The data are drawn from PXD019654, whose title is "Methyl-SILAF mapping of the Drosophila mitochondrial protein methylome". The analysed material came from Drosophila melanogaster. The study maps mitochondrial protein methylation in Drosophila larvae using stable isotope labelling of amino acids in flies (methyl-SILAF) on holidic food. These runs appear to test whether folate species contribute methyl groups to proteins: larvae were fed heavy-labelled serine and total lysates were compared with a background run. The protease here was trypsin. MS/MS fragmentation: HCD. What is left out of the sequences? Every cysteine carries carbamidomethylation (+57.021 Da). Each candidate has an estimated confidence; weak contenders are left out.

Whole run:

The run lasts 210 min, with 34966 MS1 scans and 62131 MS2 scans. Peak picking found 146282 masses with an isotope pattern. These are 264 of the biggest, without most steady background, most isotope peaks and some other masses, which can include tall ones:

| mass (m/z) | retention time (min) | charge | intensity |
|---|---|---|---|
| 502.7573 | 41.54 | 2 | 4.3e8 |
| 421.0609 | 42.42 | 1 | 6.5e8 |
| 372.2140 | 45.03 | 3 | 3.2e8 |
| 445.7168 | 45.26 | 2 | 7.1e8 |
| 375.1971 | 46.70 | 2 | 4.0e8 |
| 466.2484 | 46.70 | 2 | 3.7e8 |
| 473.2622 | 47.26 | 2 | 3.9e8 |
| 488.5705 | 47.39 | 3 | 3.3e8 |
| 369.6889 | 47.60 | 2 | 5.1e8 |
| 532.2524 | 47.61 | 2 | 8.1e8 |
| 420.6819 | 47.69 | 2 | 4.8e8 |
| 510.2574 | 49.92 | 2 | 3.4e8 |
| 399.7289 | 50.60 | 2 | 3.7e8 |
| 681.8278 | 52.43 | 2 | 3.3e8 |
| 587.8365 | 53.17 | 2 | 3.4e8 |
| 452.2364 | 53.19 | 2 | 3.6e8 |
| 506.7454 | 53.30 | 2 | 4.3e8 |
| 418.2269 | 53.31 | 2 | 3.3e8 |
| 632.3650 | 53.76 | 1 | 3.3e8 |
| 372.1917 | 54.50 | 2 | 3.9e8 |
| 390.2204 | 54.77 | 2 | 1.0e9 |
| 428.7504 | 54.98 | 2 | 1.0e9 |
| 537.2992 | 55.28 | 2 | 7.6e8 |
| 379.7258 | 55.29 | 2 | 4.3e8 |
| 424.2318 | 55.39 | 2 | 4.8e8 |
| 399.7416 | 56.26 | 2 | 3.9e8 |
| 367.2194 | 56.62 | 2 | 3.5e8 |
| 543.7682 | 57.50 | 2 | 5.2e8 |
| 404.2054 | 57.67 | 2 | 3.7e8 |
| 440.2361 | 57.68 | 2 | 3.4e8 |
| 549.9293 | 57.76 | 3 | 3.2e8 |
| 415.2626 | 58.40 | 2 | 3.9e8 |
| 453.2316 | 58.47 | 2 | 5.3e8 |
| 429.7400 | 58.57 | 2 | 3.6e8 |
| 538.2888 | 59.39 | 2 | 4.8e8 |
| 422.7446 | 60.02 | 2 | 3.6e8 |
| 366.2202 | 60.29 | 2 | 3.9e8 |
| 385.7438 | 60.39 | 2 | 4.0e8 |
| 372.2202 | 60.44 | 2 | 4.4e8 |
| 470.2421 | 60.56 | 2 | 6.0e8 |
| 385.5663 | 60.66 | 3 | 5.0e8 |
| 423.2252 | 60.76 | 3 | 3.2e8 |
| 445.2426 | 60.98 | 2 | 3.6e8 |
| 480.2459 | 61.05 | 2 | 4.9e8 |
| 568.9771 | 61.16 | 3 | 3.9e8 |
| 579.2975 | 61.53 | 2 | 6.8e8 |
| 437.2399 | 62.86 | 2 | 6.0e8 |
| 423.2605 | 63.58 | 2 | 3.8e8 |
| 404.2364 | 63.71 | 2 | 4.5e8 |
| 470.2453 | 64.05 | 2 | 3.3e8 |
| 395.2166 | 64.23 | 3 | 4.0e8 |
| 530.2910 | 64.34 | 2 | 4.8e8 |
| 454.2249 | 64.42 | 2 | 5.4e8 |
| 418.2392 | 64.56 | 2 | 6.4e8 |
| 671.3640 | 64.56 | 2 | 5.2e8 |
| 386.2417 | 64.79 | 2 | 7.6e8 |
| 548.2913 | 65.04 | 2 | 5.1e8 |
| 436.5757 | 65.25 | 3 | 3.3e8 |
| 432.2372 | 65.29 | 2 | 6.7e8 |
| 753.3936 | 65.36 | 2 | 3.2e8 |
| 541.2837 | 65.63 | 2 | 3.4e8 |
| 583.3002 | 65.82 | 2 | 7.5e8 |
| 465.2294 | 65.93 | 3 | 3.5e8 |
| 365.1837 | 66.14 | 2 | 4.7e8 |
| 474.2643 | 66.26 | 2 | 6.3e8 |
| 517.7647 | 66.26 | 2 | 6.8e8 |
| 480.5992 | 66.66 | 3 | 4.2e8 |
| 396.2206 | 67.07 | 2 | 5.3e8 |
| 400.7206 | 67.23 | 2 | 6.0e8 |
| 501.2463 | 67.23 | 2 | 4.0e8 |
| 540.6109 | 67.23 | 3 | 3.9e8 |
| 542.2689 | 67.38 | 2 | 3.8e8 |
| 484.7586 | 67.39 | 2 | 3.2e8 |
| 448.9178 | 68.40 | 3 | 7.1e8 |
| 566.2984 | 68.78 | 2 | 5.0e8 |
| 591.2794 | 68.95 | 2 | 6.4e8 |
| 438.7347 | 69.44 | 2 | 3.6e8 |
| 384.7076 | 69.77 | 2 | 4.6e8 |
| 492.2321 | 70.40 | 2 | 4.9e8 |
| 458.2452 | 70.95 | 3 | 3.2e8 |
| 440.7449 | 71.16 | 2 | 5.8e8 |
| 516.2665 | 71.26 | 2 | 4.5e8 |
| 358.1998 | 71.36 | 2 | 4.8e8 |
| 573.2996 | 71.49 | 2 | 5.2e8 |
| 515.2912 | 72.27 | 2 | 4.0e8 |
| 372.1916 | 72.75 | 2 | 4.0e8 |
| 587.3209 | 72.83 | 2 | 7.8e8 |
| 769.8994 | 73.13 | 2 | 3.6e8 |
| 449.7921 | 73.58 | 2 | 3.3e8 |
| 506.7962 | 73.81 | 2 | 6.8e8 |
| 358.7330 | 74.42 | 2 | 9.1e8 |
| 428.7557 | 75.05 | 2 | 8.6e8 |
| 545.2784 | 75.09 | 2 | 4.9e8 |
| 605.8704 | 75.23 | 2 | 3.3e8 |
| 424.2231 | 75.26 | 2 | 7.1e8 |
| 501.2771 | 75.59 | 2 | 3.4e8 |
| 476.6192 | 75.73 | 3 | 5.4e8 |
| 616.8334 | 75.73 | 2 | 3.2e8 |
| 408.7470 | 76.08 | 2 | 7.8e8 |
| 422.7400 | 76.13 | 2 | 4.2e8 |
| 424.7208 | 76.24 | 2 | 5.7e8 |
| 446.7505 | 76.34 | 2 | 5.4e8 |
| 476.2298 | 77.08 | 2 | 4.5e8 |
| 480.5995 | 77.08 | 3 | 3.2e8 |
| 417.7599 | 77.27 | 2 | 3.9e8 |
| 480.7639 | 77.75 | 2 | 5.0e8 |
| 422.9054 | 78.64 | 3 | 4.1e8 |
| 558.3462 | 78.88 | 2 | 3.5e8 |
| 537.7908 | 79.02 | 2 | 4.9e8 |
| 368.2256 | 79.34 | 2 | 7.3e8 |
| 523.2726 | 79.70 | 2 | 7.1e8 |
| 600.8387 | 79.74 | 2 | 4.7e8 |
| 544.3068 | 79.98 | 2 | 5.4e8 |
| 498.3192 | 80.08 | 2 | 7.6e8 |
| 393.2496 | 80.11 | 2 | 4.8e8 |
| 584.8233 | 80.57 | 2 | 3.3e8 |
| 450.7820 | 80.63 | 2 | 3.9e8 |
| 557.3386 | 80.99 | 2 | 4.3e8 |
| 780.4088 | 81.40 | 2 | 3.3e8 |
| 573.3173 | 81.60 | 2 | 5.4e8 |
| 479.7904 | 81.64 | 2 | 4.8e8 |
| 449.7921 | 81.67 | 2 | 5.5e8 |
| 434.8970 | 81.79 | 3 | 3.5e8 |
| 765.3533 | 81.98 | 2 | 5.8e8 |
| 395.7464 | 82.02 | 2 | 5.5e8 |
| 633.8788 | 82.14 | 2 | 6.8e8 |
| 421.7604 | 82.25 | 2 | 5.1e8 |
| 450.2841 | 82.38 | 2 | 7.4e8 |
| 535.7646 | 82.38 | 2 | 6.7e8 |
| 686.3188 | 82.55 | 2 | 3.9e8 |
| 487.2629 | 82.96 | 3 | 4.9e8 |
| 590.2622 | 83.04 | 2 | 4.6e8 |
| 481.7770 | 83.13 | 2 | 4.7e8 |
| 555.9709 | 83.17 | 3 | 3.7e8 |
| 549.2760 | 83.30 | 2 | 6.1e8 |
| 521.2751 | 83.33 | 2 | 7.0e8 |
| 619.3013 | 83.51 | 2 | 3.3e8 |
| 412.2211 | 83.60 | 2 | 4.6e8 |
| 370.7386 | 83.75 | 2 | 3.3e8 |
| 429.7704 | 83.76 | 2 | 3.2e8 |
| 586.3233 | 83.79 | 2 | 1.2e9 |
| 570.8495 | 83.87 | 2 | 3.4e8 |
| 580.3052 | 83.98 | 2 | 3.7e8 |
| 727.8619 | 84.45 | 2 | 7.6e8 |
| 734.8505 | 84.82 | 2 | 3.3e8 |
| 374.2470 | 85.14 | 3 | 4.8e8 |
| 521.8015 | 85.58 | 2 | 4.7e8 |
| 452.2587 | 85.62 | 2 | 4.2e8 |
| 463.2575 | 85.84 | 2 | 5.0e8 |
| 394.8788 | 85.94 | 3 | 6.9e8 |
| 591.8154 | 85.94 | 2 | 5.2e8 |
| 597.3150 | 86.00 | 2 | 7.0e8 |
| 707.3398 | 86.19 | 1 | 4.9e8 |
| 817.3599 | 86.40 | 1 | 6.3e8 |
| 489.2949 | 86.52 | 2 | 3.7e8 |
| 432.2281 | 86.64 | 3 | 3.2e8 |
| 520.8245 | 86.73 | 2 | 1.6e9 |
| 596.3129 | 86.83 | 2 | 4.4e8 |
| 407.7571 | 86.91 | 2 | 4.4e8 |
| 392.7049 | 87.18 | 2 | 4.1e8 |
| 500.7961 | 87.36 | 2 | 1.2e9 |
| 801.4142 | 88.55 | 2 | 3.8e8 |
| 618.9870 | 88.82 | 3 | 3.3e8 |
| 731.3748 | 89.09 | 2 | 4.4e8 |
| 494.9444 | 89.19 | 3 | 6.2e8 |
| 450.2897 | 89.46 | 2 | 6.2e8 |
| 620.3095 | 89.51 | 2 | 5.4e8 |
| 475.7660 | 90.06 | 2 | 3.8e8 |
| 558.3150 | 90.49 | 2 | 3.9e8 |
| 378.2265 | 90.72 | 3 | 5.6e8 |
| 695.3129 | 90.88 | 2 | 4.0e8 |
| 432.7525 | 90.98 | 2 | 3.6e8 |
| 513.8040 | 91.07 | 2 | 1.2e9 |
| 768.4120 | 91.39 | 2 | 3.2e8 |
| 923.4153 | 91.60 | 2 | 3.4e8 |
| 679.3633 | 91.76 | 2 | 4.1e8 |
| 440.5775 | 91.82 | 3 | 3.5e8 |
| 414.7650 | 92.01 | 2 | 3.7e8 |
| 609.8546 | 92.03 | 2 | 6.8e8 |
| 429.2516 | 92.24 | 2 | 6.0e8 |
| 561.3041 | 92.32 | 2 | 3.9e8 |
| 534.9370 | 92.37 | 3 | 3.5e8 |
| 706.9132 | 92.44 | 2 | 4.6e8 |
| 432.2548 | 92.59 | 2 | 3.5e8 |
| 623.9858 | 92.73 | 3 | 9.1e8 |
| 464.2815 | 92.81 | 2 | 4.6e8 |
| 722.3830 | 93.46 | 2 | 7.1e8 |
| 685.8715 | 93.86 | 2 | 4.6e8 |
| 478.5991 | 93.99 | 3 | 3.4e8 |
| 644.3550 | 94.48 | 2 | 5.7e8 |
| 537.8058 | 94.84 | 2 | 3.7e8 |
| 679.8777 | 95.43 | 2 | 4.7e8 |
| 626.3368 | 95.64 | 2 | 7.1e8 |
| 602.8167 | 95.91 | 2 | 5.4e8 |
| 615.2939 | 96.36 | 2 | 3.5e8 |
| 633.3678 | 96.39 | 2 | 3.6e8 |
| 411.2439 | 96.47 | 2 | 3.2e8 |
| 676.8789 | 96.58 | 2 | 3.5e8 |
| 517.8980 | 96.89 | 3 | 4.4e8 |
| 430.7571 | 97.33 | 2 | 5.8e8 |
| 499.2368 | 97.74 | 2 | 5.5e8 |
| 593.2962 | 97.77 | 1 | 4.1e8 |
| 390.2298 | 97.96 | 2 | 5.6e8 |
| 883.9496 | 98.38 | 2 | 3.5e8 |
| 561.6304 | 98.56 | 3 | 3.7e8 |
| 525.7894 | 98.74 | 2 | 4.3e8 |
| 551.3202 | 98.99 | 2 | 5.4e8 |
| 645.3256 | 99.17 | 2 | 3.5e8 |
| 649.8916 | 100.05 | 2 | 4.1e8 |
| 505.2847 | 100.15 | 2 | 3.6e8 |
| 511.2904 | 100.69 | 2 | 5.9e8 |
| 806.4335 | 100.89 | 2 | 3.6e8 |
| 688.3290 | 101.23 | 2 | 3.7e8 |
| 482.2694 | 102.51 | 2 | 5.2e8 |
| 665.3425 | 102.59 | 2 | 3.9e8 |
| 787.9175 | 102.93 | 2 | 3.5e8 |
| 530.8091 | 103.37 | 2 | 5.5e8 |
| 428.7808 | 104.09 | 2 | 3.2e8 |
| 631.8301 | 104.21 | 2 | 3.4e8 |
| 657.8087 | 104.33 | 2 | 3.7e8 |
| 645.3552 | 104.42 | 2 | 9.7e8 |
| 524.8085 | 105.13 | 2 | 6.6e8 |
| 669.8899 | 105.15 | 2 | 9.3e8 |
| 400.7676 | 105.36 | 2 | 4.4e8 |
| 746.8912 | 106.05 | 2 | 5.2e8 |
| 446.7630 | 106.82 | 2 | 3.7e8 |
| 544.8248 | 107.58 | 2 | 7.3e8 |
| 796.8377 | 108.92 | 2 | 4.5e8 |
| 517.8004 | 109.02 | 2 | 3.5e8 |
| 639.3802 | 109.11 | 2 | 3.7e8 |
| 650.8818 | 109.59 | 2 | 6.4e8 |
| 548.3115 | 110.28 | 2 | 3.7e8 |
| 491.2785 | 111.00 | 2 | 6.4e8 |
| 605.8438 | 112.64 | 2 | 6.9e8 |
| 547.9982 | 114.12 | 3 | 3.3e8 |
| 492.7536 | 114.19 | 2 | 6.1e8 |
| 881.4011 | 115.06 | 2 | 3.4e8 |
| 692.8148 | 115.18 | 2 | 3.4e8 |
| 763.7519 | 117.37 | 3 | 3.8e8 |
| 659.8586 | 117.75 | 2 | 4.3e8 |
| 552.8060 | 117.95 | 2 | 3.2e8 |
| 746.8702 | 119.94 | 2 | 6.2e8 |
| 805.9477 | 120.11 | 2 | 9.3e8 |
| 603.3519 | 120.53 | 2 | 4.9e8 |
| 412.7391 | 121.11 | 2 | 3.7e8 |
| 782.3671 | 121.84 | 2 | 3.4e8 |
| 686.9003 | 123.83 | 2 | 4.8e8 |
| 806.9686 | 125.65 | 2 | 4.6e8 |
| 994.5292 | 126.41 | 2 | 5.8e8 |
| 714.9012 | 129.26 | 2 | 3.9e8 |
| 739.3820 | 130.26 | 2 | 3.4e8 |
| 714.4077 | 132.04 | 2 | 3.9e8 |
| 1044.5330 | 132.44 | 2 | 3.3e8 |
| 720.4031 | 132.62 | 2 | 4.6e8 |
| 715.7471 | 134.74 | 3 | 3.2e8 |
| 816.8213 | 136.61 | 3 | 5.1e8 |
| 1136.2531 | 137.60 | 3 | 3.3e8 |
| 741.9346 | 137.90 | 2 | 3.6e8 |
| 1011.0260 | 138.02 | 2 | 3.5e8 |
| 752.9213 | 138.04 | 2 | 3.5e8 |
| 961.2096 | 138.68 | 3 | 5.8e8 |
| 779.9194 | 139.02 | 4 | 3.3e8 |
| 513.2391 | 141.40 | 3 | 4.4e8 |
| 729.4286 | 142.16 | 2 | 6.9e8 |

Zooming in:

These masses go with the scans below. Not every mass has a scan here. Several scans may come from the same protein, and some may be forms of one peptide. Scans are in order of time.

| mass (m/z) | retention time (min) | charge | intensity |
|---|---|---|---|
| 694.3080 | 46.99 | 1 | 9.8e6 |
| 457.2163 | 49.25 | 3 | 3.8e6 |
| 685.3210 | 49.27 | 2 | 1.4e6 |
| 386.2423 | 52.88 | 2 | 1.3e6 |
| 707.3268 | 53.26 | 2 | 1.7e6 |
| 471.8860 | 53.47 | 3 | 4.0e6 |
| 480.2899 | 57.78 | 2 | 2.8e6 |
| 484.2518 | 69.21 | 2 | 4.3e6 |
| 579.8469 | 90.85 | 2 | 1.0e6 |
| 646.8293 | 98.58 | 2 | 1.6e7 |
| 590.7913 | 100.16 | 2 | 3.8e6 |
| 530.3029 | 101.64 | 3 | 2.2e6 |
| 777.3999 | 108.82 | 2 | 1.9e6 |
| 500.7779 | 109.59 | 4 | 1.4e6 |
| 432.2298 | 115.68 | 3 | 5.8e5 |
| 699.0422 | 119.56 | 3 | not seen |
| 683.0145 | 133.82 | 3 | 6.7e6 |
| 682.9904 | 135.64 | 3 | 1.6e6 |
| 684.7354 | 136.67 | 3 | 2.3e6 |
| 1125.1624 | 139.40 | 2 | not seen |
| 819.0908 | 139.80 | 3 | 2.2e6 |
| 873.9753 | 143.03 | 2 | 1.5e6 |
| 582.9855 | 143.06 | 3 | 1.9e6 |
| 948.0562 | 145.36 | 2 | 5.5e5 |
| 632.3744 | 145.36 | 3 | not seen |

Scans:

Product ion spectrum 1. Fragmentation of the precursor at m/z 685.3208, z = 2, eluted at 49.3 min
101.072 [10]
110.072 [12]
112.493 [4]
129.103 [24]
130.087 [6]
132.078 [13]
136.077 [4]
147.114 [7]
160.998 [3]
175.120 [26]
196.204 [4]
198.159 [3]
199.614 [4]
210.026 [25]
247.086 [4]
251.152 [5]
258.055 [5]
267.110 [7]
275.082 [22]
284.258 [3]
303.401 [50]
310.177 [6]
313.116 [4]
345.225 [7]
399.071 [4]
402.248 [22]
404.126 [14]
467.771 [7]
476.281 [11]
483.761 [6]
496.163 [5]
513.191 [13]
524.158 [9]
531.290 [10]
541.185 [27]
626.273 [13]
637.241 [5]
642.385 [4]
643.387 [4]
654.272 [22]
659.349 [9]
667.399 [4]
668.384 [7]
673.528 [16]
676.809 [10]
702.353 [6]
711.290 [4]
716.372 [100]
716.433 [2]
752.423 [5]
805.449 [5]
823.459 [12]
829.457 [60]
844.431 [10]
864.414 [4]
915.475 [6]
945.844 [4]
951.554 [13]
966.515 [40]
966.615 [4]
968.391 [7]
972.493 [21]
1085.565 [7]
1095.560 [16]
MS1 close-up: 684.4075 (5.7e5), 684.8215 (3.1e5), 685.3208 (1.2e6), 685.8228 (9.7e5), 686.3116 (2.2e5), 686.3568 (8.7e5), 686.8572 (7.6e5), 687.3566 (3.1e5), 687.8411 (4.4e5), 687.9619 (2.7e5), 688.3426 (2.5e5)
Suggested sequence: NCEHLGQEGAVR
Conf.: confident
Runners-up: none
Source protein: MIP04818p (CG14786-RA, C3KGM3)
Annotated peaks: 175.120 is y1 | 345.225 is y3 | 402.248 is y4 | 531.290 is y5 | 659.349 is y6 | 716.372 is y7 | 829.457 is y8 | 966.515 is y9 | 483.761 is y9 2+ | 1095.560 is y10 | 275.082 is b2 | 404.126 is b3 | 541.185 is b4 | 654.272 is b5 | 711.290 is b6 | 968.391 is b8 | 258.055 is b2-NH3 | 524.158 is b4-NH3 | 637.241 is b5-NH3 | 247.086 is a2 | 513.191 is a4 | 626.273 is a5 | 676.809 is prec-NH3 2+ | 251.152 is internal-HL | 267.110 is internal-EH | 101.072 is imm(Q) | 110.072 is imm(H)

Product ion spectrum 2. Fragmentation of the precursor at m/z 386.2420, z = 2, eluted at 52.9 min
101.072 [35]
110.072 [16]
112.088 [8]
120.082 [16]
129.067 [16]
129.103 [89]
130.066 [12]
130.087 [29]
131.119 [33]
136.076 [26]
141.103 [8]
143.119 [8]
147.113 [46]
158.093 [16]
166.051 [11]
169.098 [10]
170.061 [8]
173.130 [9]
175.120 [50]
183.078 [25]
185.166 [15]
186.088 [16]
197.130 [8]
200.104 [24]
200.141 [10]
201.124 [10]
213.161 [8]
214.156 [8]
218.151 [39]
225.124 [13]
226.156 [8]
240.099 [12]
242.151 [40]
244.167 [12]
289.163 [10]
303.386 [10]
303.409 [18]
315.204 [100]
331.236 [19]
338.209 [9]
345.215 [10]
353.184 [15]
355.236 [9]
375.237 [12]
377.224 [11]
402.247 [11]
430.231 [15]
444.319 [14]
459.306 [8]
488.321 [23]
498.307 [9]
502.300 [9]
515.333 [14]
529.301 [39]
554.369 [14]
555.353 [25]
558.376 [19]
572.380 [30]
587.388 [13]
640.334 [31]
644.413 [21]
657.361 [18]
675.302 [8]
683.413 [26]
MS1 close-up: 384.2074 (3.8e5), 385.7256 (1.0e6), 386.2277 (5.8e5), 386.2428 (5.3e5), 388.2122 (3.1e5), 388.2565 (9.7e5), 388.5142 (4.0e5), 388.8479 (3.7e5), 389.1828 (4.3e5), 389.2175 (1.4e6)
Suggested sequence: AQQLLAK
Conf.: confident
Runners-up: none
Source protein: MIP04818p (CG14786-RA, C3KGM3)
Annotated peaks: 147.113 is y1 | 218.151 is y2 | 331.236 is y3 | 444.319 is y4 | 572.380 is y5 | 200.104 is b2 | 129.103 is y1-H2O | 130.087 is y1-NH3 | 200.141 is y2-H2O | 201.124 is y2-NH3 | 555.353 is y5-NH3 | 683.413 is y6-NH3 | 183.078 is b2-NH3 | 355.236 is internal-QLL | 101.072 is imm(Q)

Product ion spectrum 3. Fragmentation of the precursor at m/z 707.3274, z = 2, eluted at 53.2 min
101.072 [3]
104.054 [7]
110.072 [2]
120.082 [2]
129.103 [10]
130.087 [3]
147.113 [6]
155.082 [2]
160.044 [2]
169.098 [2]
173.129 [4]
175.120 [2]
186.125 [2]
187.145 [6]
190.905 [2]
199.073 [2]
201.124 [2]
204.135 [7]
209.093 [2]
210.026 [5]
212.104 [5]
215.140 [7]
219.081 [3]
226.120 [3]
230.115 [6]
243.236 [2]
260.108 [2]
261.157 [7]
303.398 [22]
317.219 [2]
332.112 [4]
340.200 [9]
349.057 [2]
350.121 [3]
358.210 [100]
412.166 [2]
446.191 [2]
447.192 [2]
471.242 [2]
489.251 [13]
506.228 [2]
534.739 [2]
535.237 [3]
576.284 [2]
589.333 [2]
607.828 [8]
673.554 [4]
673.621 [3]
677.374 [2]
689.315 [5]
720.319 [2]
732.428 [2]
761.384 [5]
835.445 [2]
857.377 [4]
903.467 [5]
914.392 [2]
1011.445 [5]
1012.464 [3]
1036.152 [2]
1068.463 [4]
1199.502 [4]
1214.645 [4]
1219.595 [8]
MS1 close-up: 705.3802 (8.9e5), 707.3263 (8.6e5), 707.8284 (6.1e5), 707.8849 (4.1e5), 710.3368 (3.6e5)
Suggested sequence: TLMGPGPSNCSHR
Conf.: fairly confident
Runners-up: none
Source protein: Alanine--glyoxylate aminotransferase (Agxt, Q9W3Z3)
Annotated peaks: 175.120 is y1 | 857.377 is y7 | 914.392 is y8 | 1011.445 is y9 | 506.228 is y9 2+ | 1068.463 is y10 | 534.739 is y10 2+ | 1199.502 is y11 | 215.140 is b2 | 187.145 is a2 | 104.054 is imm(M) | 110.072 is imm(H) | 535.237 is y10 2+ iso1

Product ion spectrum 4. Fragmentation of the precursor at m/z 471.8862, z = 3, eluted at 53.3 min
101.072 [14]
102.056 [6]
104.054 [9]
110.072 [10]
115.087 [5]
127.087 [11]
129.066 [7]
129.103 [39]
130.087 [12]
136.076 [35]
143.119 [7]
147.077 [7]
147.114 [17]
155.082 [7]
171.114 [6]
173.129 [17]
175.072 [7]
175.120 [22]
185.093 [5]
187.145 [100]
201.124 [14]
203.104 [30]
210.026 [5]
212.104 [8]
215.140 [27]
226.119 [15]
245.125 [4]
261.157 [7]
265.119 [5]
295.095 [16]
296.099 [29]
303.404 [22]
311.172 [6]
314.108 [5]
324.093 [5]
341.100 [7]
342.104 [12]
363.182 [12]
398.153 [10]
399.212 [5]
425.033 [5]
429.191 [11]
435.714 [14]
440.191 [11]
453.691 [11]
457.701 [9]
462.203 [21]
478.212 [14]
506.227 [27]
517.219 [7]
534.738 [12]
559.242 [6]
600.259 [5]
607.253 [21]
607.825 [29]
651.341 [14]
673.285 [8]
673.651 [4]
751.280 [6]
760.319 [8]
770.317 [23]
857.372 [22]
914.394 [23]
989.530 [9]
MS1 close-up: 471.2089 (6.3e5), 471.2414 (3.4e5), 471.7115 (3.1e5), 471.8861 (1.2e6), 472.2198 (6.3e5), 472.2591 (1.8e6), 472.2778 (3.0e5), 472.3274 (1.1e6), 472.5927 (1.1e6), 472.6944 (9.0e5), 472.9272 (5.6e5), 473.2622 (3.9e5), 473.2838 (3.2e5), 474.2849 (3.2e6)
The same neutral mass as scan 3, at another charge and at about the same time. Recurring here: that scan's b2, y1, y7, y8, y9 2+ and y10 2+.
Suggested sequence: TLMGPGPSNCSHR
Conf.: confident
Runners-up: none
Source protein: Alanine--glyoxylate aminotransferase (Agxt, Q9W3Z3)
Annotated peaks: 175.120 is y1 | 399.212 is y3 | 559.242 is y4 | 673.285 is y5 | 760.319 is y6 | 857.372 is y7 | 429.191 is y7 2+ | 914.394 is y8 | 457.701 is y8 2+ | 506.227 is y9 2+ | 534.738 is y10 2+ | 600.259 is y11 2+ | 215.140 is b2 | 187.145 is a2 | 212.104 is internal-GPG | 104.054 is imm(M) | 110.072 is imm(H)

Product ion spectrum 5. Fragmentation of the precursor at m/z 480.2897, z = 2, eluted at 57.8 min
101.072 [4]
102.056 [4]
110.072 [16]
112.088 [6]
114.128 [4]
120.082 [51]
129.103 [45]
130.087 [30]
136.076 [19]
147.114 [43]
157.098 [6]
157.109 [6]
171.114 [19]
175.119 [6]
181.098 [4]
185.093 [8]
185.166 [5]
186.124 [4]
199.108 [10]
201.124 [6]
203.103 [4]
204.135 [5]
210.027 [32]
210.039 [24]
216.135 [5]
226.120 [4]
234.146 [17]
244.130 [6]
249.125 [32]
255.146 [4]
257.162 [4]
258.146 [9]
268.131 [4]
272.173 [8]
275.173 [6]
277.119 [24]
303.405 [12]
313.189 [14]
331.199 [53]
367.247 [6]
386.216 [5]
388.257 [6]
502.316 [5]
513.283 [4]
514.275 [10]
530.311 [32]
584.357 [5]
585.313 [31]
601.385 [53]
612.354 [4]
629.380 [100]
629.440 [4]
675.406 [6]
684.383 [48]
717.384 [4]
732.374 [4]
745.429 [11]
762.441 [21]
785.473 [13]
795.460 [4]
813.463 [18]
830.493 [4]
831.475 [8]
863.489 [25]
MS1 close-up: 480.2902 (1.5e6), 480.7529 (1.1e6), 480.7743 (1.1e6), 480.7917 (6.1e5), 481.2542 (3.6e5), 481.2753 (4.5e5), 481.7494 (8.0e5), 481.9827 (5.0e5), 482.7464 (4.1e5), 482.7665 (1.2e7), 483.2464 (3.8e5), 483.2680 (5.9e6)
Suggested sequence: RPLYVPSK
Conf.: fairly confident
Runners-up: none
Source protein: Alanine--glyoxylate aminotransferase (Agxt, Q9W3Z3)
Annotated peaks: 147.114 is y1 | 234.146 is y2 | 331.199 is y3 | 367.247 is b3 | 530.311 is b4 | 629.380 is b5 | 813.463 is b7 | 129.103 is y1-H2O | 130.087 is y1-NH3 | 216.135 is y2-H2O | 313.189 is y3-H2O | 513.283 is b4-NH3 | 612.354 is b5-NH3 | 795.460 is b7-H2O | 502.316 is a4 | 601.385 is a5 | 785.473 is a7 | 112.088 is imm(R-NH3) | 136.076 is imm(Y)
Probably mixed in: FEVAQNPR [z=2] - 175.119 is y1 | 272.173 is y2 | 277.119 is b2 | 386.216 is y3 | 514.275 is y4 | 585.313 is y5 | 684.383 is y6

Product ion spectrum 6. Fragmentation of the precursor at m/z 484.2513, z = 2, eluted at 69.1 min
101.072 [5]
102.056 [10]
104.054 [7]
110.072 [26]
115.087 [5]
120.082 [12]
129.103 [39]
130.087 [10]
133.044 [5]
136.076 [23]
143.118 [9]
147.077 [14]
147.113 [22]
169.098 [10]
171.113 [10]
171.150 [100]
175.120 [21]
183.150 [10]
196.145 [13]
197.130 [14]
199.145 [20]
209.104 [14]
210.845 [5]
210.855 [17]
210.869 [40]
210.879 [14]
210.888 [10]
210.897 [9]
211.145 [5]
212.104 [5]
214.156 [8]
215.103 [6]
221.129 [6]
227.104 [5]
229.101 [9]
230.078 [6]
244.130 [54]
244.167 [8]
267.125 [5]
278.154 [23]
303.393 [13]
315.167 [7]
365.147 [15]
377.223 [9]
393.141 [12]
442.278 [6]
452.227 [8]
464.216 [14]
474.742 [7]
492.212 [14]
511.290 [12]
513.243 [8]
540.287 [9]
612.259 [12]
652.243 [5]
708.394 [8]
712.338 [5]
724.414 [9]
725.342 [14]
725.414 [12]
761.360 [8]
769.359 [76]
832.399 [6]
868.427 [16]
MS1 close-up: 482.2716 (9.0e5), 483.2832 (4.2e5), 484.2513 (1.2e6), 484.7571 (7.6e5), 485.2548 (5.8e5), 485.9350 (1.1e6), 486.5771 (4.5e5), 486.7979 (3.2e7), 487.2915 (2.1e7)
Suggested sequence: VVGGDYVMK
Conf.: confident
Runners-up: none
Source protein: MIP04818p (CG14786-RA, C3KGM3)
Annotated peaks: 147.113 is y1 | 278.154 is y2 | 377.223 is y3 | 540.287 is y4 | 712.338 is y6 | 769.359 is y7 | 868.427 is y8 | 199.145 is b2 | 129.103 is y1-H2O | 130.087 is y1-NH3 | 171.150 is a2 | 230.078 is internal-GGD | 393.141 is internal-GGDY | 104.054 is imm(M) | 136.076 is imm(Y)

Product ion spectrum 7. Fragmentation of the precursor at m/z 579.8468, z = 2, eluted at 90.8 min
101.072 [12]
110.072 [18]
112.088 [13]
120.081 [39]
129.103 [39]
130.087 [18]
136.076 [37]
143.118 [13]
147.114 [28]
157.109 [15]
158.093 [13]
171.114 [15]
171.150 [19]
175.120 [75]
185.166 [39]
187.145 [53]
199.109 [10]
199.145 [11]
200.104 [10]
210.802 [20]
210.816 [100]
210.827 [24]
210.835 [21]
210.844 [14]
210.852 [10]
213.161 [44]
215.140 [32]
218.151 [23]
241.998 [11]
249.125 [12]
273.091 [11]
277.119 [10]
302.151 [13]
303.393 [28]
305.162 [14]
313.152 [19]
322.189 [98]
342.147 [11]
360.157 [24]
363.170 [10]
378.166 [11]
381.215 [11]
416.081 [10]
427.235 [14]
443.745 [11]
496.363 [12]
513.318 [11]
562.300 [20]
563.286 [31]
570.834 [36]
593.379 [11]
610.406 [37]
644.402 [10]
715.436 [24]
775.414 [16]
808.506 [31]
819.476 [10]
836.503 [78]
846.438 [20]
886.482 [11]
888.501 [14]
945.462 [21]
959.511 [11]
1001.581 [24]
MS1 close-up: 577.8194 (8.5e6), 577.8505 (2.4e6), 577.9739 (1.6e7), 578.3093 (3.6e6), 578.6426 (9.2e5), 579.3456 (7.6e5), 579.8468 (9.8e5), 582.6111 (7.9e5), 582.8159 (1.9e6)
Suggested sequence: RLIINPEFR selected as M+1
Conf.: confident
Runners-up: none
Source protein: MIP04818p (CG14786-RA, C3KGM3)
Annotated peaks: 175.120 is y1 | 322.189 is y2 | 775.414 is y6 | 888.501 is y7 | 1001.581 is y8 | 496.363 is b4 | 610.406 is b5 | 836.503 is b7 | 157.109 is y1-H2O | 158.093 is y1-NH3 | 305.162 is y2-NH3 | 593.379 is b5-NH3 | 819.476 is b7-NH3 | 808.506 is a7 | 570.834 is prec-NH3 2+ | 112.088 is imm(R-NH3) | 120.081 is imm(F)

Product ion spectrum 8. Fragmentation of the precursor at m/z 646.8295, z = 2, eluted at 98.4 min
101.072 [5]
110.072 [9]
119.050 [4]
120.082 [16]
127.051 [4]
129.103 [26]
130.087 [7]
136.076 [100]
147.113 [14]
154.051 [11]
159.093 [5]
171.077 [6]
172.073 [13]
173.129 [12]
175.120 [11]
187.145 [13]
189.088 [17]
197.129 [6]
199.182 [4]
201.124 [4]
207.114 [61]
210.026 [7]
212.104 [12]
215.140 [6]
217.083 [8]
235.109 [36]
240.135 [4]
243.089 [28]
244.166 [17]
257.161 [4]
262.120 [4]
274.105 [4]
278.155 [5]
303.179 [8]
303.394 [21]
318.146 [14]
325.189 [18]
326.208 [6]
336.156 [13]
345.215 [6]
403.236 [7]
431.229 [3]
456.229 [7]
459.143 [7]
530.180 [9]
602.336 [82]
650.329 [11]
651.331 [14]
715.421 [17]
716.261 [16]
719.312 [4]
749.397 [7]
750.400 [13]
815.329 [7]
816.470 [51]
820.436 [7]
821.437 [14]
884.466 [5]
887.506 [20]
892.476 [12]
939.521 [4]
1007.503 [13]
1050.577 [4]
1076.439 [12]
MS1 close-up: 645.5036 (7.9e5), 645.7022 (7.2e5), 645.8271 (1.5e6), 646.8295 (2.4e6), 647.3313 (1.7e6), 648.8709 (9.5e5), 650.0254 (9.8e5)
Suggested sequence: GNLDAAVAEFQR selected as M+2
Conf.: leaning
Runners-up: none
Source protein: MIP04818p (CG14786-RA, C3KGM3), if the peptide is right
Annotated peaks: 175.120 is y1 | 303.179 is y2 | 650.329 is y5 | 749.397 is y6 | 820.436 is y7 | 172.073 is b2 | 257.161 is a3 | 101.072 is imm(Q) | 120.082 is imm(F) | 651.331 is y5 iso1 | 750.400 is y6 iso1 | 821.437 is y7 iso1

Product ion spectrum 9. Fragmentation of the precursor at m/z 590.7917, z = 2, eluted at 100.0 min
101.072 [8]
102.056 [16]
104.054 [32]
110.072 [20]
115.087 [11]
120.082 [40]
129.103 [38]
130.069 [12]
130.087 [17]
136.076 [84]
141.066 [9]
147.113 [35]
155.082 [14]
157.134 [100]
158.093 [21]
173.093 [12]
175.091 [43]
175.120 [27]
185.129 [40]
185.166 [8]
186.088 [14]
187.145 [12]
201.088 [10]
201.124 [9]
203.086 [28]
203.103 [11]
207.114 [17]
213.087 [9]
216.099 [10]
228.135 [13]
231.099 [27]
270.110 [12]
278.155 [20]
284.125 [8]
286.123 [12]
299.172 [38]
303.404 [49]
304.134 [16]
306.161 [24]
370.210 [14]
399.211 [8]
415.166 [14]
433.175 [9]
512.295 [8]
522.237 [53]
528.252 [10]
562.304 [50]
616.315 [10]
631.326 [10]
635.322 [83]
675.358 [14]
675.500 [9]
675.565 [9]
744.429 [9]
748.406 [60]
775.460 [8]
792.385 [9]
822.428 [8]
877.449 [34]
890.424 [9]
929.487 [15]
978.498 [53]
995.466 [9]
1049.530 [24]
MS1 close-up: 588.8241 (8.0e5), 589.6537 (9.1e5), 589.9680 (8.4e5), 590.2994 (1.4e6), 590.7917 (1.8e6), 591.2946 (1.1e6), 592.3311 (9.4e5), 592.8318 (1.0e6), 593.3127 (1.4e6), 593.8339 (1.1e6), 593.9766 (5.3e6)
Suggested sequence: MATEILSEMR
Conf.: confident
Runners-up: none
Source protein: MIP04818p (CG14786-RA, C3KGM3)
Annotated peaks: 175.120 is y1 | 306.161 is y2 | 522.237 is y4 | 635.322 is y5 | 748.406 is y6 | 877.449 is y7 | 978.498 is y8 | 1049.530 is y9 | 203.086 is b2 | 304.134 is b3 | 433.175 is b4 | 158.093 is y1-NH3 | 286.123 is b3-H2O | 415.166 is b4-H2O | 528.252 is b5-H2O | 175.091 is a2 | 102.056 is imm(E) | 104.054 is imm(M)

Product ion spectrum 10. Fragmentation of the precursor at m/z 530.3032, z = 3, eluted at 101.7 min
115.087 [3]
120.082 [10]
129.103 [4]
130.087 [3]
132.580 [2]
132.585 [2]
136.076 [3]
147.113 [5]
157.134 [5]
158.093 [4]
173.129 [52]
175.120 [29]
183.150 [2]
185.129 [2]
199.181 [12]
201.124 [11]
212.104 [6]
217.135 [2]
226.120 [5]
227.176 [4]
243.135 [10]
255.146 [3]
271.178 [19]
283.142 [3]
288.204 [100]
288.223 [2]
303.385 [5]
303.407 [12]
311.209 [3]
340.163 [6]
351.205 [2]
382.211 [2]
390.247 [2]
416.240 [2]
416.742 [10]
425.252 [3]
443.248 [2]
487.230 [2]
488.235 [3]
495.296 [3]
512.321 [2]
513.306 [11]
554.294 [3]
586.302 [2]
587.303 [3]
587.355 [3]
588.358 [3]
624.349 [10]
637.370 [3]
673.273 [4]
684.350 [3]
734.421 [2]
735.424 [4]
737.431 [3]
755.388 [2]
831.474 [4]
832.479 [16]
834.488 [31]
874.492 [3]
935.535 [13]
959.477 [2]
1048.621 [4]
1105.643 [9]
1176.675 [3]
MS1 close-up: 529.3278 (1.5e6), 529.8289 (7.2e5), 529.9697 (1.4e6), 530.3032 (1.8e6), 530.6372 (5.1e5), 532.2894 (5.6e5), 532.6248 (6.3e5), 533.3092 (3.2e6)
Suggested sequence: SLGGPAGLTPISFSKR selected as M+1
Conf.: confident
Runners-up: none
Source protein: Alanine--glyoxylate aminotransferase (Agxt, Q9W3Z3)
Annotated peaks: 175.120 is y1 | 390.247 is y3 | 624.349 is y5 | 737.431 is y6 | 834.488 is y7 | 935.535 is y8 | 1048.621 is y9 | 1105.643 is y10 | 1176.675 is y11 | 637.370 is y12 2+ | 201.124 is b2 | 158.093 is y1-NH3 | 173.129 is a2 | 212.104 is internal-GGP | 226.120 is internal-GPA | 283.142 is internal-GGPA | 120.082 is imm(F)

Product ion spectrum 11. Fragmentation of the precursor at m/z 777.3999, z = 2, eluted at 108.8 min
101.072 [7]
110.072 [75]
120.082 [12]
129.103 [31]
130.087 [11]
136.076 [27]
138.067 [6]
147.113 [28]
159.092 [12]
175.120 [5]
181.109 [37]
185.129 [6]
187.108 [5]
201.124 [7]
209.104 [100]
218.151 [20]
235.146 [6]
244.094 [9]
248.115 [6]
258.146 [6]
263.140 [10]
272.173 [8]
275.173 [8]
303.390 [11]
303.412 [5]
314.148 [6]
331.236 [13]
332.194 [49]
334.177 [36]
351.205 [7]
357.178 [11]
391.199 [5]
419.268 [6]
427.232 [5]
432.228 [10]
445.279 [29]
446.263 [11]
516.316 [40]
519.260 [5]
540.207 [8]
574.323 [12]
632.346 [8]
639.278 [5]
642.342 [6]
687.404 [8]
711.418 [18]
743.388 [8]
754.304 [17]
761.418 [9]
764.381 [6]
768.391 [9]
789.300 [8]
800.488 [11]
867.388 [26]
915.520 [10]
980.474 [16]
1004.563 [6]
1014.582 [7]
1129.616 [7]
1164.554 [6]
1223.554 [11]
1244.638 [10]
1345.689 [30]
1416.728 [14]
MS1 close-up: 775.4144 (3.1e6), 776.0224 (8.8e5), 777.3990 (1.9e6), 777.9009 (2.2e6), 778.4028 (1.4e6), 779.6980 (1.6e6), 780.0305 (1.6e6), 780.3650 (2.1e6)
Suggested sequence: HATDDVDLIQDLAK
Conf.: confident
Runners-up: none
Source protein: MIP04818p (CG14786-RA, C3KGM3)
Annotated peaks: 147.113 is y1 | 218.151 is y2 | 331.236 is y3 | 446.263 is y4 | 574.323 is y5 | 687.404 is y6 | 800.488 is y7 | 915.520 is y8 | 1014.582 is y9 | 1129.616 is y10 | 1244.638 is y11 | 1345.689 is y12 | 1416.728 is y13 | 209.104 is b2 | 540.207 is b5 | 639.278 is b6 | 754.304 is b7 | 867.388 is b8 | 980.474 is b9 | 1223.554 is b11 | 129.103 is y1-H2O | 130.087 is y1-NH3 | 201.124 is y2-NH3 | 181.109 is a2 | 768.391 is prec-H2O 2+ | 185.129 is internal-LA | 244.094 is internal-QD | 357.178 is internal-IQD | 101.072 is imm(Q) | 110.072 is imm(H)

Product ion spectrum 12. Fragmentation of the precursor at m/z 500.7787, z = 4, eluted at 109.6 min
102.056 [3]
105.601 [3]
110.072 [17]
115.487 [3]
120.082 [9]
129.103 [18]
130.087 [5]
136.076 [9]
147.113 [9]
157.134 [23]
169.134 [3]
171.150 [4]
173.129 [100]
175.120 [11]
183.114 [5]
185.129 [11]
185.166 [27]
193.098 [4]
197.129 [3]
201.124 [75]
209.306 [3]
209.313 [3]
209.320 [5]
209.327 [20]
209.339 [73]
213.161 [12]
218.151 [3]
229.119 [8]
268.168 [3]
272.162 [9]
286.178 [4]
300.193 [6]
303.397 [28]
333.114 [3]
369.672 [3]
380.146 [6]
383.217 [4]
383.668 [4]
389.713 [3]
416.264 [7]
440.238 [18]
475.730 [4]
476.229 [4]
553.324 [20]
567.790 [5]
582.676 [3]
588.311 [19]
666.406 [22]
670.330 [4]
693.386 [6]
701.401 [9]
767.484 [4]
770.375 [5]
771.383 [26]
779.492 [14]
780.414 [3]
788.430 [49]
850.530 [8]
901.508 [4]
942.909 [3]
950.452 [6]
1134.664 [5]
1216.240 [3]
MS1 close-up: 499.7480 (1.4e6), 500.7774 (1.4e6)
Suggested sequence: SLALTEHNFHALLLGHAR
Conf.: confident
Runners-up: none
Source protein: MIP04818p (CG14786-RA, C3KGM3)
Annotated peaks: 175.120 is y1 | 383.217 is y3 | 440.238 is y4 | 553.324 is y5 | 666.406 is y6 | 779.492 is y7 | 850.530 is y8 | 1134.664 is y10 | 693.386 is y12 2+ | 201.124 is b2 | 272.162 is b3 | 183.114 is b2-H2O | 173.129 is a2 | 157.134 is internal-LA-CO | 185.129 is internal-LA | 268.168 is internal-ALT-H2O | 286.178 is internal-ALT | 102.056 is imm(E) | 110.072 is imm(H) | 120.082 is imm(F)

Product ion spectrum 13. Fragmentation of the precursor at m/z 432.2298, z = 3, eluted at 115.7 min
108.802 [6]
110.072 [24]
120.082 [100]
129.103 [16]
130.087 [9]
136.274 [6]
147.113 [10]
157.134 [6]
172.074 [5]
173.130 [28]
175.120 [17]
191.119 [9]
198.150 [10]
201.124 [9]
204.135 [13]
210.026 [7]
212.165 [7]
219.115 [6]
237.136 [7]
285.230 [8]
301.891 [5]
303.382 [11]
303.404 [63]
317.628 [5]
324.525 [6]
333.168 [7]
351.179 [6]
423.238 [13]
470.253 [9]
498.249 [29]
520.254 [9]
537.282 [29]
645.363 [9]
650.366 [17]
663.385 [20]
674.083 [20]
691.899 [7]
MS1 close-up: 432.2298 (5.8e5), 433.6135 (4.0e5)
Suggested sequence: HVNFFLNTFR
Conf.: confident
Runners-up: none
Source protein: Retinol-binding protein pinta (pinta, Q9VD09)
Annotated peaks: 175.120 is y1 | 423.238 is y3 | 537.282 is y4 | 650.366 is y5 | 237.136 is b2 | 351.179 is b3 | 498.249 is b4 | 520.254 is y4-NH3 | 333.168 is b3-H2O | 470.253 is a4 | 110.072 is imm(H) | 120.082 is imm(F)

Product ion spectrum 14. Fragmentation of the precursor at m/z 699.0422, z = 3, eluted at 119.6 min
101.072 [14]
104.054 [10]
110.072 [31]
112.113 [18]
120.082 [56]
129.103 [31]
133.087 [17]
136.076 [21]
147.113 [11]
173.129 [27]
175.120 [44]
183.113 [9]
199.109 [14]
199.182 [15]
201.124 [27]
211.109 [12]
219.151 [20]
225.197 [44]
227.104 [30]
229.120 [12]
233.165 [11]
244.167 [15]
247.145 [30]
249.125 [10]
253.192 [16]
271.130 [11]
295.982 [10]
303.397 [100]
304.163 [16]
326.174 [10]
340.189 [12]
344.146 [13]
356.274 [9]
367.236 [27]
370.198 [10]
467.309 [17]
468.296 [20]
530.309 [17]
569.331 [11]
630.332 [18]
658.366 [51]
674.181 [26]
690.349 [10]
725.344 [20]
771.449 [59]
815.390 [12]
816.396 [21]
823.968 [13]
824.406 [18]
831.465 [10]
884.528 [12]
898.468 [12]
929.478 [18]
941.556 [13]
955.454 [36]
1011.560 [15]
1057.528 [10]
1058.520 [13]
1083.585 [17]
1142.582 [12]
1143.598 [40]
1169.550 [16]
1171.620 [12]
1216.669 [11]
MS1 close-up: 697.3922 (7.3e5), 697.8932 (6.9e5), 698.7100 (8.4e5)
Suggested sequence: VFFIAQGDSSTGIIQQNIR selected as M+1
Conf.: fairly confident
Runners-up: none
Source protein: Alanine--glyoxylate aminotransferase (Agxt, Q9W3Z3)
Annotated peaks: 175.120 is y1 | 530.309 is y4 | 658.366 is y5 | 771.449 is y6 | 884.528 is y7 | 941.556 is y8 | 1216.669 is y11 | 247.145 is b2 | 219.151 is a2 | 101.072 is imm(Q) | 120.082 is imm(F)

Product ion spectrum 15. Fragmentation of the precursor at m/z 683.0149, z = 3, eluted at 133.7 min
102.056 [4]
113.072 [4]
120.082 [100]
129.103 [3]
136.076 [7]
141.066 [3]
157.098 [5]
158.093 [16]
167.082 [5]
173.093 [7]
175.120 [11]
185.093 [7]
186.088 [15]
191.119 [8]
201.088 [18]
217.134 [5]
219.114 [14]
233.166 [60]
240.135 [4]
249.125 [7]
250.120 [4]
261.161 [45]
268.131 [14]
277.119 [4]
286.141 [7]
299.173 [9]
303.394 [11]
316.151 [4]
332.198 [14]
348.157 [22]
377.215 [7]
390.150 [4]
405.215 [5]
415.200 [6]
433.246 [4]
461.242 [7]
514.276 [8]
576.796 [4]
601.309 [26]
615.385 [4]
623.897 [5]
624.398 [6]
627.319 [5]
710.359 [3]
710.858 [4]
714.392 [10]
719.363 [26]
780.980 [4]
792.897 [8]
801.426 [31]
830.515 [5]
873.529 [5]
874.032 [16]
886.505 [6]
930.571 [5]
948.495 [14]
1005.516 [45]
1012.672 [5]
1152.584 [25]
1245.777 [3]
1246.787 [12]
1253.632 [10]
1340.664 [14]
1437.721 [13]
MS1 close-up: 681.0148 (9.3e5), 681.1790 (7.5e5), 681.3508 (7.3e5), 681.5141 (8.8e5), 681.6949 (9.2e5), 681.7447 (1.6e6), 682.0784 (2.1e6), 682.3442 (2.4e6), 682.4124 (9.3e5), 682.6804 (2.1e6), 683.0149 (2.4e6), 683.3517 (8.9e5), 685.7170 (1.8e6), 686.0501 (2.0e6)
Suggested sequence: no reliable match

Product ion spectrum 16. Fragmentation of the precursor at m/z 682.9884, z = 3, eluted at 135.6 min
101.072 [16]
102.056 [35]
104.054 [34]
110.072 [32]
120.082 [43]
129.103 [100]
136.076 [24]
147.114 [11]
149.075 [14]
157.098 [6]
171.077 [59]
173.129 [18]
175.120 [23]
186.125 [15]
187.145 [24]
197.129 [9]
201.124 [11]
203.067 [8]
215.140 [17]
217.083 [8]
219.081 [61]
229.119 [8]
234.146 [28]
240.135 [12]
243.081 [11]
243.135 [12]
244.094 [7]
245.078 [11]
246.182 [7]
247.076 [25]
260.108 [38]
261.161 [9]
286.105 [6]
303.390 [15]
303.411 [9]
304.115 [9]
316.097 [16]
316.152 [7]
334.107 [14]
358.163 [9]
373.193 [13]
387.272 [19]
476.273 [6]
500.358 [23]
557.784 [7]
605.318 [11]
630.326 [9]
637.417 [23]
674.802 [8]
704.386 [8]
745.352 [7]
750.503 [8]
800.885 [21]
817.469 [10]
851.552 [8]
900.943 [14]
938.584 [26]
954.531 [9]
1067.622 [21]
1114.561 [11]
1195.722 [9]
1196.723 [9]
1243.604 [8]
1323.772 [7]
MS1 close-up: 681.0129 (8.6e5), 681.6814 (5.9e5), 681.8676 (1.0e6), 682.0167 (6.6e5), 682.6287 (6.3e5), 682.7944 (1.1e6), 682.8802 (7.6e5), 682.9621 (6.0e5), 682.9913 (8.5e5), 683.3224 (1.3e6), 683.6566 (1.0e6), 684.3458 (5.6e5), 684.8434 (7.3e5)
Suggested sequence: DMSIDELECHLVELESK
Conf.: confident
Runners-up: none
Source protein: MIP04818p (CG14786-RA, C3KGM3)
Annotated peaks: 147.114 is y1 | 234.146 is y2 | 476.273 is y4 | 605.318 is y5 | 704.386 is y6 | 817.469 is y7 | 954.531 is y8 | 1114.561 is y9 | 557.784 is y9 2+ | 1243.604 is y10 | 800.885 is y13 2+ | 900.943 is y15 2+ | 247.076 is b2 | 334.107 is b3 | 129.103 is y1-H2O | 316.097 is b3-H2O | 219.081 is a2 | 316.152 is internal-SID | 358.163 is internal-IDE | 102.056 is imm(E) | 104.054 is imm(M) | 110.072 is imm(H)

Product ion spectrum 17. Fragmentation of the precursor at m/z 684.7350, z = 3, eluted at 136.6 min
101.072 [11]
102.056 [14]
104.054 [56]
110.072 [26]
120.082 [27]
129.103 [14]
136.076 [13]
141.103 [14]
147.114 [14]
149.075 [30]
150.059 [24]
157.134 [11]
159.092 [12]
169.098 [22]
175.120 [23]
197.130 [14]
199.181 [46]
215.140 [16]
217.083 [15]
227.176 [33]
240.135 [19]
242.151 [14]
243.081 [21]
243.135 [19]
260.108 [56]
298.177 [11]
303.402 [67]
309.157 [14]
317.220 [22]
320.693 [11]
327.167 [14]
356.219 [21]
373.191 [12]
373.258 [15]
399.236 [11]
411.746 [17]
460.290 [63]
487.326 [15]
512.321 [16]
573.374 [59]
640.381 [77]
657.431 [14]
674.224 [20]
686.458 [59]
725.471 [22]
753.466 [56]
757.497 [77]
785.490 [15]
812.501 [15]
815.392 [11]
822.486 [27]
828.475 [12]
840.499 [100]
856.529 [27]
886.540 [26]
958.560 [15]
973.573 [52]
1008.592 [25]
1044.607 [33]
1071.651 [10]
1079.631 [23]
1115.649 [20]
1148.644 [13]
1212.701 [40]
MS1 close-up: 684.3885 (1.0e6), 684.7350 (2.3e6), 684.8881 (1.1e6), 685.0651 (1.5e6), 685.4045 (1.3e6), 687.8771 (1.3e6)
Suggested sequence: RLELQISPAASEALLSVVR
Conf.: confident
Runners-up: none
Source protein: MIP04818p (CG14786-RA, C3KGM3)
Annotated peaks: 175.120 is y1 | 373.258 is y3 | 460.290 is y4 | 573.374 is y5 | 686.458 is y6 | 757.497 is y7 | 886.540 is y8 | 973.573 is y9 | 1044.607 is y10 | 1115.649 is y11 | 1212.701 is y12 | 399.236 is b3 | 512.321 is b4 | 640.381 is b5 | 320.693 is b5 2+ | 753.466 is b6 | 840.499 is b7 | 1008.592 is b9 | 1079.631 is b10 | 822.486 is b7-H2O | 411.746 is b7-H2O 2+ | 1148.644 is b11-H2O | 725.471 is a6 | 812.501 is a7 | 141.103 is internal-PA-CO | 169.098 is internal-PA | 199.181 is internal-LL-CO | 215.140 is internal-LE-CO | 217.083 is internal-SE | 227.176 is internal-LL | 240.135 is internal-PAA | 242.151 is internal-LQ | 243.135 is internal-LE | 298.177 is internal-ISP | 327.167 is internal-SPAA | 356.219 is internal-LEL | 101.072 is imm(Q) | 102.056 is imm(E)

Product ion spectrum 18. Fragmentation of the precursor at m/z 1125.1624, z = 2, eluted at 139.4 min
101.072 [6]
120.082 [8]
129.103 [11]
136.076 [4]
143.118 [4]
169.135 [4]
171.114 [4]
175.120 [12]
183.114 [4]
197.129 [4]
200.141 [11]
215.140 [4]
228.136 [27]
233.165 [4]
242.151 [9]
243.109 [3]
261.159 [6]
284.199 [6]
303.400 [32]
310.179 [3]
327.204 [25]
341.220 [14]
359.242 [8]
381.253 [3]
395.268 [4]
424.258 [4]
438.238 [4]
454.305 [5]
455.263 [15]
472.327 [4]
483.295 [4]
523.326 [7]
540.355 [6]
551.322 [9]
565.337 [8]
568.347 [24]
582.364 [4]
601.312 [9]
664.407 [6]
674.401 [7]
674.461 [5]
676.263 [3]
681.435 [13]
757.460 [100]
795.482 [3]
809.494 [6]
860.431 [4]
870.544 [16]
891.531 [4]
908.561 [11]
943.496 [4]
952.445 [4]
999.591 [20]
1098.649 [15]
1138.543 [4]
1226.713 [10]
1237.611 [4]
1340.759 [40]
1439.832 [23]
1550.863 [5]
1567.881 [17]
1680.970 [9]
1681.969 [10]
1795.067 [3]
Suggested sequence: NLVQLLQVNQVEIPSTIALR selected as M+1
Conf.: confident
Runners-up: none
Source protein: MIP04818p (CG14786-RA, C3KGM3)
Annotated peaks: 175.120 is y1 | 359.242 is y3 | 472.327 is y4 | 757.460 is y7 | 870.544 is y8 | 999.591 is y9 | 1098.649 is y10 | 1226.713 is y11 | 1340.759 is y12 | 1439.832 is y13 | 1567.881 is y14 | 1680.970 is y15 | 228.136 is b2 | 327.204 is b3 | 455.263 is b4 | 568.347 is b5 | 681.435 is b6 | 809.494 is b7 | 908.561 is b8 | 1550.863 is y14-NH3 | 310.179 is b3-NH3 | 438.238 is b4-NH3 | 551.322 is b5-NH3 | 664.407 is b6-NH3 | 891.531 is b8-NH3 | 200.141 is a2 | 540.355 is a5 | 197.129 is internal-TI-H2O | 215.140 is internal-TI | 242.151 is internal-QL | 243.109 is internal-NQ | 341.220 is internal-LVQ | 454.305 is internal-LVQL | 483.295 is internal-QLLQ | 101.072 is imm(Q) | 1681.969 is y15 iso1

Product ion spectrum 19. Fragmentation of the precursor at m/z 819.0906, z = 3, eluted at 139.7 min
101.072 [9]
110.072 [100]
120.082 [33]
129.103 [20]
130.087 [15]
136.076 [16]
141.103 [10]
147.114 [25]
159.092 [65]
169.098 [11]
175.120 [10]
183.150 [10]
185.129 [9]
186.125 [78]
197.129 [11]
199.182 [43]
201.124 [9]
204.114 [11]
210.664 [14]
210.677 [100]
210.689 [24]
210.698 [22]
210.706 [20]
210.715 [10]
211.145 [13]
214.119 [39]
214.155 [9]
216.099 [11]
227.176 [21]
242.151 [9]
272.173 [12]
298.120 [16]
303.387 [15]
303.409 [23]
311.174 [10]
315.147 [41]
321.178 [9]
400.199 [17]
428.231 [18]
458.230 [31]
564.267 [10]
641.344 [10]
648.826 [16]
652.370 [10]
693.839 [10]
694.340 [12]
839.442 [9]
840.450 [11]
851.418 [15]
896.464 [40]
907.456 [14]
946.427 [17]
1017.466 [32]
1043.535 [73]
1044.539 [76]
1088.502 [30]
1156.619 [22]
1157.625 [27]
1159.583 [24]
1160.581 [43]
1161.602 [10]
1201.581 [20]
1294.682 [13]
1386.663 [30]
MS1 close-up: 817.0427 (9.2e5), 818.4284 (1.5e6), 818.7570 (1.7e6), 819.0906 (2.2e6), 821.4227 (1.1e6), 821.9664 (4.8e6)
Suggested sequence: NVWQLLTNVGQLAASSHAGGESSK selected as M+1
Conf.: fairly confident
Runners-up: none
Source protein: MIP04818p (CG14786-RA, C3KGM3)
Annotated peaks: 147.114 is y1 | 321.178 is y3 | 564.267 is y6 | 946.427 is y10 | 1017.466 is y11 | 1088.502 is y12 | 1201.581 is y13 | 1386.663 is y15 | 693.839 is y15 2+ | 907.456 is y19 2+ | 214.119 is b2 | 400.199 is b3 | 641.344 is b5 | 129.103 is y1-H2O | 130.087 is y1-NH3 | 1161.602 is y23-H2O 2+ | 186.125 is a2 | 428.231 is internal-WQL | 101.072 is imm(Q) | 110.072 is imm(H) | 159.092 is imm(W) | 694.340 is y15 2+ iso1

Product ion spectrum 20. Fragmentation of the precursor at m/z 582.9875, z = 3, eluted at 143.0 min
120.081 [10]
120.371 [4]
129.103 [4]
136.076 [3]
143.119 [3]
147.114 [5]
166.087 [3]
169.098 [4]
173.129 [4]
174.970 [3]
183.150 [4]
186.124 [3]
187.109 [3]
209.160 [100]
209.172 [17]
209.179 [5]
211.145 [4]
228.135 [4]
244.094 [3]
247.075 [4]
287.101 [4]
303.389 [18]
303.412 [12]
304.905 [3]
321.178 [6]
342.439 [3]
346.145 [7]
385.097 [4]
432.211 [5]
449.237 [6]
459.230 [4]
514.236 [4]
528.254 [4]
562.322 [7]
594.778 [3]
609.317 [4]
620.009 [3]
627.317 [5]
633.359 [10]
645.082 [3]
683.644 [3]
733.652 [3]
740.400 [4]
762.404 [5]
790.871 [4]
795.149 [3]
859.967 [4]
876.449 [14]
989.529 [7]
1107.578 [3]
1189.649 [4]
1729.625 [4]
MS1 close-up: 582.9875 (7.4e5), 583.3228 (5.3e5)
Suggested sequence: VDMVLSILNEAIQSSK
Conf.: confident
Runners-up: none
Source protein: Alanine--glyoxylate aminotransferase (Agxt, Q9W3Z3)
Annotated peaks: 147.114 is y1 | 321.178 is y3 | 449.237 is y4 | 562.322 is y5 | 633.359 is y6 | 762.404 is y7 | 876.449 is y8 | 989.529 is y9 | 1189.649 is y11 | 346.145 is b3 | 129.103 is y1-H2O | 432.211 is y4-NH3 | 627.317 is b6-H2O | 740.400 is b7-H2O | 187.109 is a2 | 459.230 is internal-DMVL

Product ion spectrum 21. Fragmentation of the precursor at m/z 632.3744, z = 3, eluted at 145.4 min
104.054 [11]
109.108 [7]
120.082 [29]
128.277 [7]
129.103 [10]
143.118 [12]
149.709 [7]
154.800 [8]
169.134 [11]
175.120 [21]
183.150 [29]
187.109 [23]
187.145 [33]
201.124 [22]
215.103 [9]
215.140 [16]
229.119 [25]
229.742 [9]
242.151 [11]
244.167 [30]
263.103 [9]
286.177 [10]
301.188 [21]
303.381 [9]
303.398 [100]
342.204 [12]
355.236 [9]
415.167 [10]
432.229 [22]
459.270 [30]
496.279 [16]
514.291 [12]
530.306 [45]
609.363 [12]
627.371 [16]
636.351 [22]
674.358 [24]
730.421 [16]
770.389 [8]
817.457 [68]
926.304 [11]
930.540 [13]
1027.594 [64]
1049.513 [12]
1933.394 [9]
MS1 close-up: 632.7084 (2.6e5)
Suggested sequence: LDLATLLQPLSSLAVNAR
Conf.: confident
Runners-up: none
Source protein: MIP04818p (CG14786-RA, C3KGM3)
Annotated peaks: 175.120 is y1 | 459.270 is y4 | 530.306 is y5 | 730.421 is y7 | 817.457 is y8 | 930.540 is y9 | 1027.594 is y10 | 229.119 is b2 | 342.204 is b3 | 514.291 is b5 | 627.371 is b6 | 496.279 is b5-H2O | 609.363 is b6-H2O | 201.124 is a2 | 187.145 is internal-TL-CO | 215.140 is internal-TL | 242.151 is internal-LQ | 286.177 is internal-LAT | 355.236 is internal-LLQ

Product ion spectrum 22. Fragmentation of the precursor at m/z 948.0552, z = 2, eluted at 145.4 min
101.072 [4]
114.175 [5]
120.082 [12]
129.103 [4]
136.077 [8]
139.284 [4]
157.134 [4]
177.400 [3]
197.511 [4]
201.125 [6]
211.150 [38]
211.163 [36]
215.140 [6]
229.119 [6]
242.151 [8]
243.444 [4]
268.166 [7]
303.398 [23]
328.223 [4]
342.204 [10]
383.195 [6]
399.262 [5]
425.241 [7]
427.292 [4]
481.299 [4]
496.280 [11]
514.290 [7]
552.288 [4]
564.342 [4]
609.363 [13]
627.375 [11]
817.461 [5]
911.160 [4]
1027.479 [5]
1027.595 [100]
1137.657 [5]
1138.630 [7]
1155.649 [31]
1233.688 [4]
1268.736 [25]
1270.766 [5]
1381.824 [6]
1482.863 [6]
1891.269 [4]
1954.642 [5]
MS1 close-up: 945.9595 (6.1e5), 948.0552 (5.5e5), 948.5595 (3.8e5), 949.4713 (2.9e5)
The same neutral mass as scan 21, in a different charge state and at about the same time. Shared peaks include scan 21's b2, b3, b5, b6, y8 and y10.
Suggested sequence: LDLATLLQPLSSLAVNAR
Conf.: fairly confident
Runners-up: none
Source protein: MIP04818p (CG14786-RA, C3KGM3)
Annotated peaks: 817.461 is y8 | 1027.595 is y10 | 1155.649 is y11 | 1268.736 is y12 | 1381.824 is y13 | 1482.863 is y14 | 229.119 is b2 | 342.204 is b3 | 514.290 is b5 | 627.375 is b6 | 1138.630 is y11-NH3 | 496.280 is b5-H2O | 609.363 is b6-H2O | 201.125 is a2 | 215.140 is internal-TL | 242.151 is internal-LQ | 328.223 is internal-TLL | 399.262 is internal-LATL | 101.072 is imm(Q)

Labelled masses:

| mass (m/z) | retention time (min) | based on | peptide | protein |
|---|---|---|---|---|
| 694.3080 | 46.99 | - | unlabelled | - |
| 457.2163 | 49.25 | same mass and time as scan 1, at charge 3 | NCEHLGQEGAVR | MIP04818p (C3KGM3) |
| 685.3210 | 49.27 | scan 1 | NCEHLGQEGAVR | MIP04818p (C3KGM3) |
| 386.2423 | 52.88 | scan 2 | AQQLLAK | MIP04818p (C3KGM3) |
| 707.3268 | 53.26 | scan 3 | TLMGPGPSNCSHR | Agxt |
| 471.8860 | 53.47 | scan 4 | TLMGPGPSNCSHR | Agxt |
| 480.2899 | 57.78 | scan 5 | RPLYVPSK | Agxt |
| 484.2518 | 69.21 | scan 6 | VVGGDYVMK | MIP04818p (C3KGM3) |
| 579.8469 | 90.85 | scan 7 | RLIINPEFR selected as M+1 | MIP04818p (C3KGM3) |
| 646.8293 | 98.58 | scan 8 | GNLDAAVAEFQR selected as M+2 (uncertain) | MIP04818p (C3KGM3), if the peptide is right |
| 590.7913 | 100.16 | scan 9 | MATEILSEMR | MIP04818p (C3KGM3) |
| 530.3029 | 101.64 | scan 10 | SLGGPAGLTPISFSKR selected as M+1 | Agxt |
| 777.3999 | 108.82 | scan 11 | HATDDVDLIQDLAK | MIP04818p (C3KGM3) |
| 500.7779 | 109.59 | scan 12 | SLALTEHNFHALLLGHAR | MIP04818p (C3KGM3) |
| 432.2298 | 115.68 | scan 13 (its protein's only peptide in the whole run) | HVNFFLNTFR | pinta (rests on one peptide) |
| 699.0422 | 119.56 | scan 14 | VFFIAQGDSSTGIIQQNIR selected as M+1 | Agxt |
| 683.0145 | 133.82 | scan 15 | unlabelled | - |
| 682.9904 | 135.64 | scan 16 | DMSIDELECHLVELESK | MIP04818p (C3KGM3) |
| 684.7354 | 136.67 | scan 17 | RLELQISPAASEALLSVVR | MIP04818p (C3KGM3) |
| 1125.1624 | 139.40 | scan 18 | NLVQLLQVNQVEIPSTIALR selected as M+1 | MIP04818p (C3KGM3) |
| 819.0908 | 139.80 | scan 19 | NVWQLLTNVGQLAASSHAGGESSK selected as M+1 | MIP04818p (C3KGM3) |
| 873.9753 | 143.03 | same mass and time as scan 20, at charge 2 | VDMVLSILNEAIQSSK | Agxt |
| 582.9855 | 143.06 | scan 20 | VDMVLSILNEAIQSSK | Agxt |
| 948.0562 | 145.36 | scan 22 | LDLATLLQPLSSLAVNAR | MIP04818p (C3KGM3) |
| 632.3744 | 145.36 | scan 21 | LDLATLLQPLSSLAVNAR | MIP04818p (C3KGM3) |

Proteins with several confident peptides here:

- Scans 1, 2, 6, 7, 9, 11, 12, 16, 17, 18, 19, 21 and 22: 12 peptides of MIP04818p (CG14786-RA, C3KGM3). These scans cover residues 236-245, 248-265, 563-580, 637-669, 698-714, 738-744, 823-855, 981-989, 998-1009 and 1069-1088 of its 1092 residues. Scan 8 may belong here too.
- Scans 3, 4, 5, 10, 14 and 20: 5 peptides of Alanine--glyoxylate aminotransferase (Agxt, Q9W3Z3). These scans cover residues 11-31, 145-163, 206-221 and 369-384 of its 394 residues.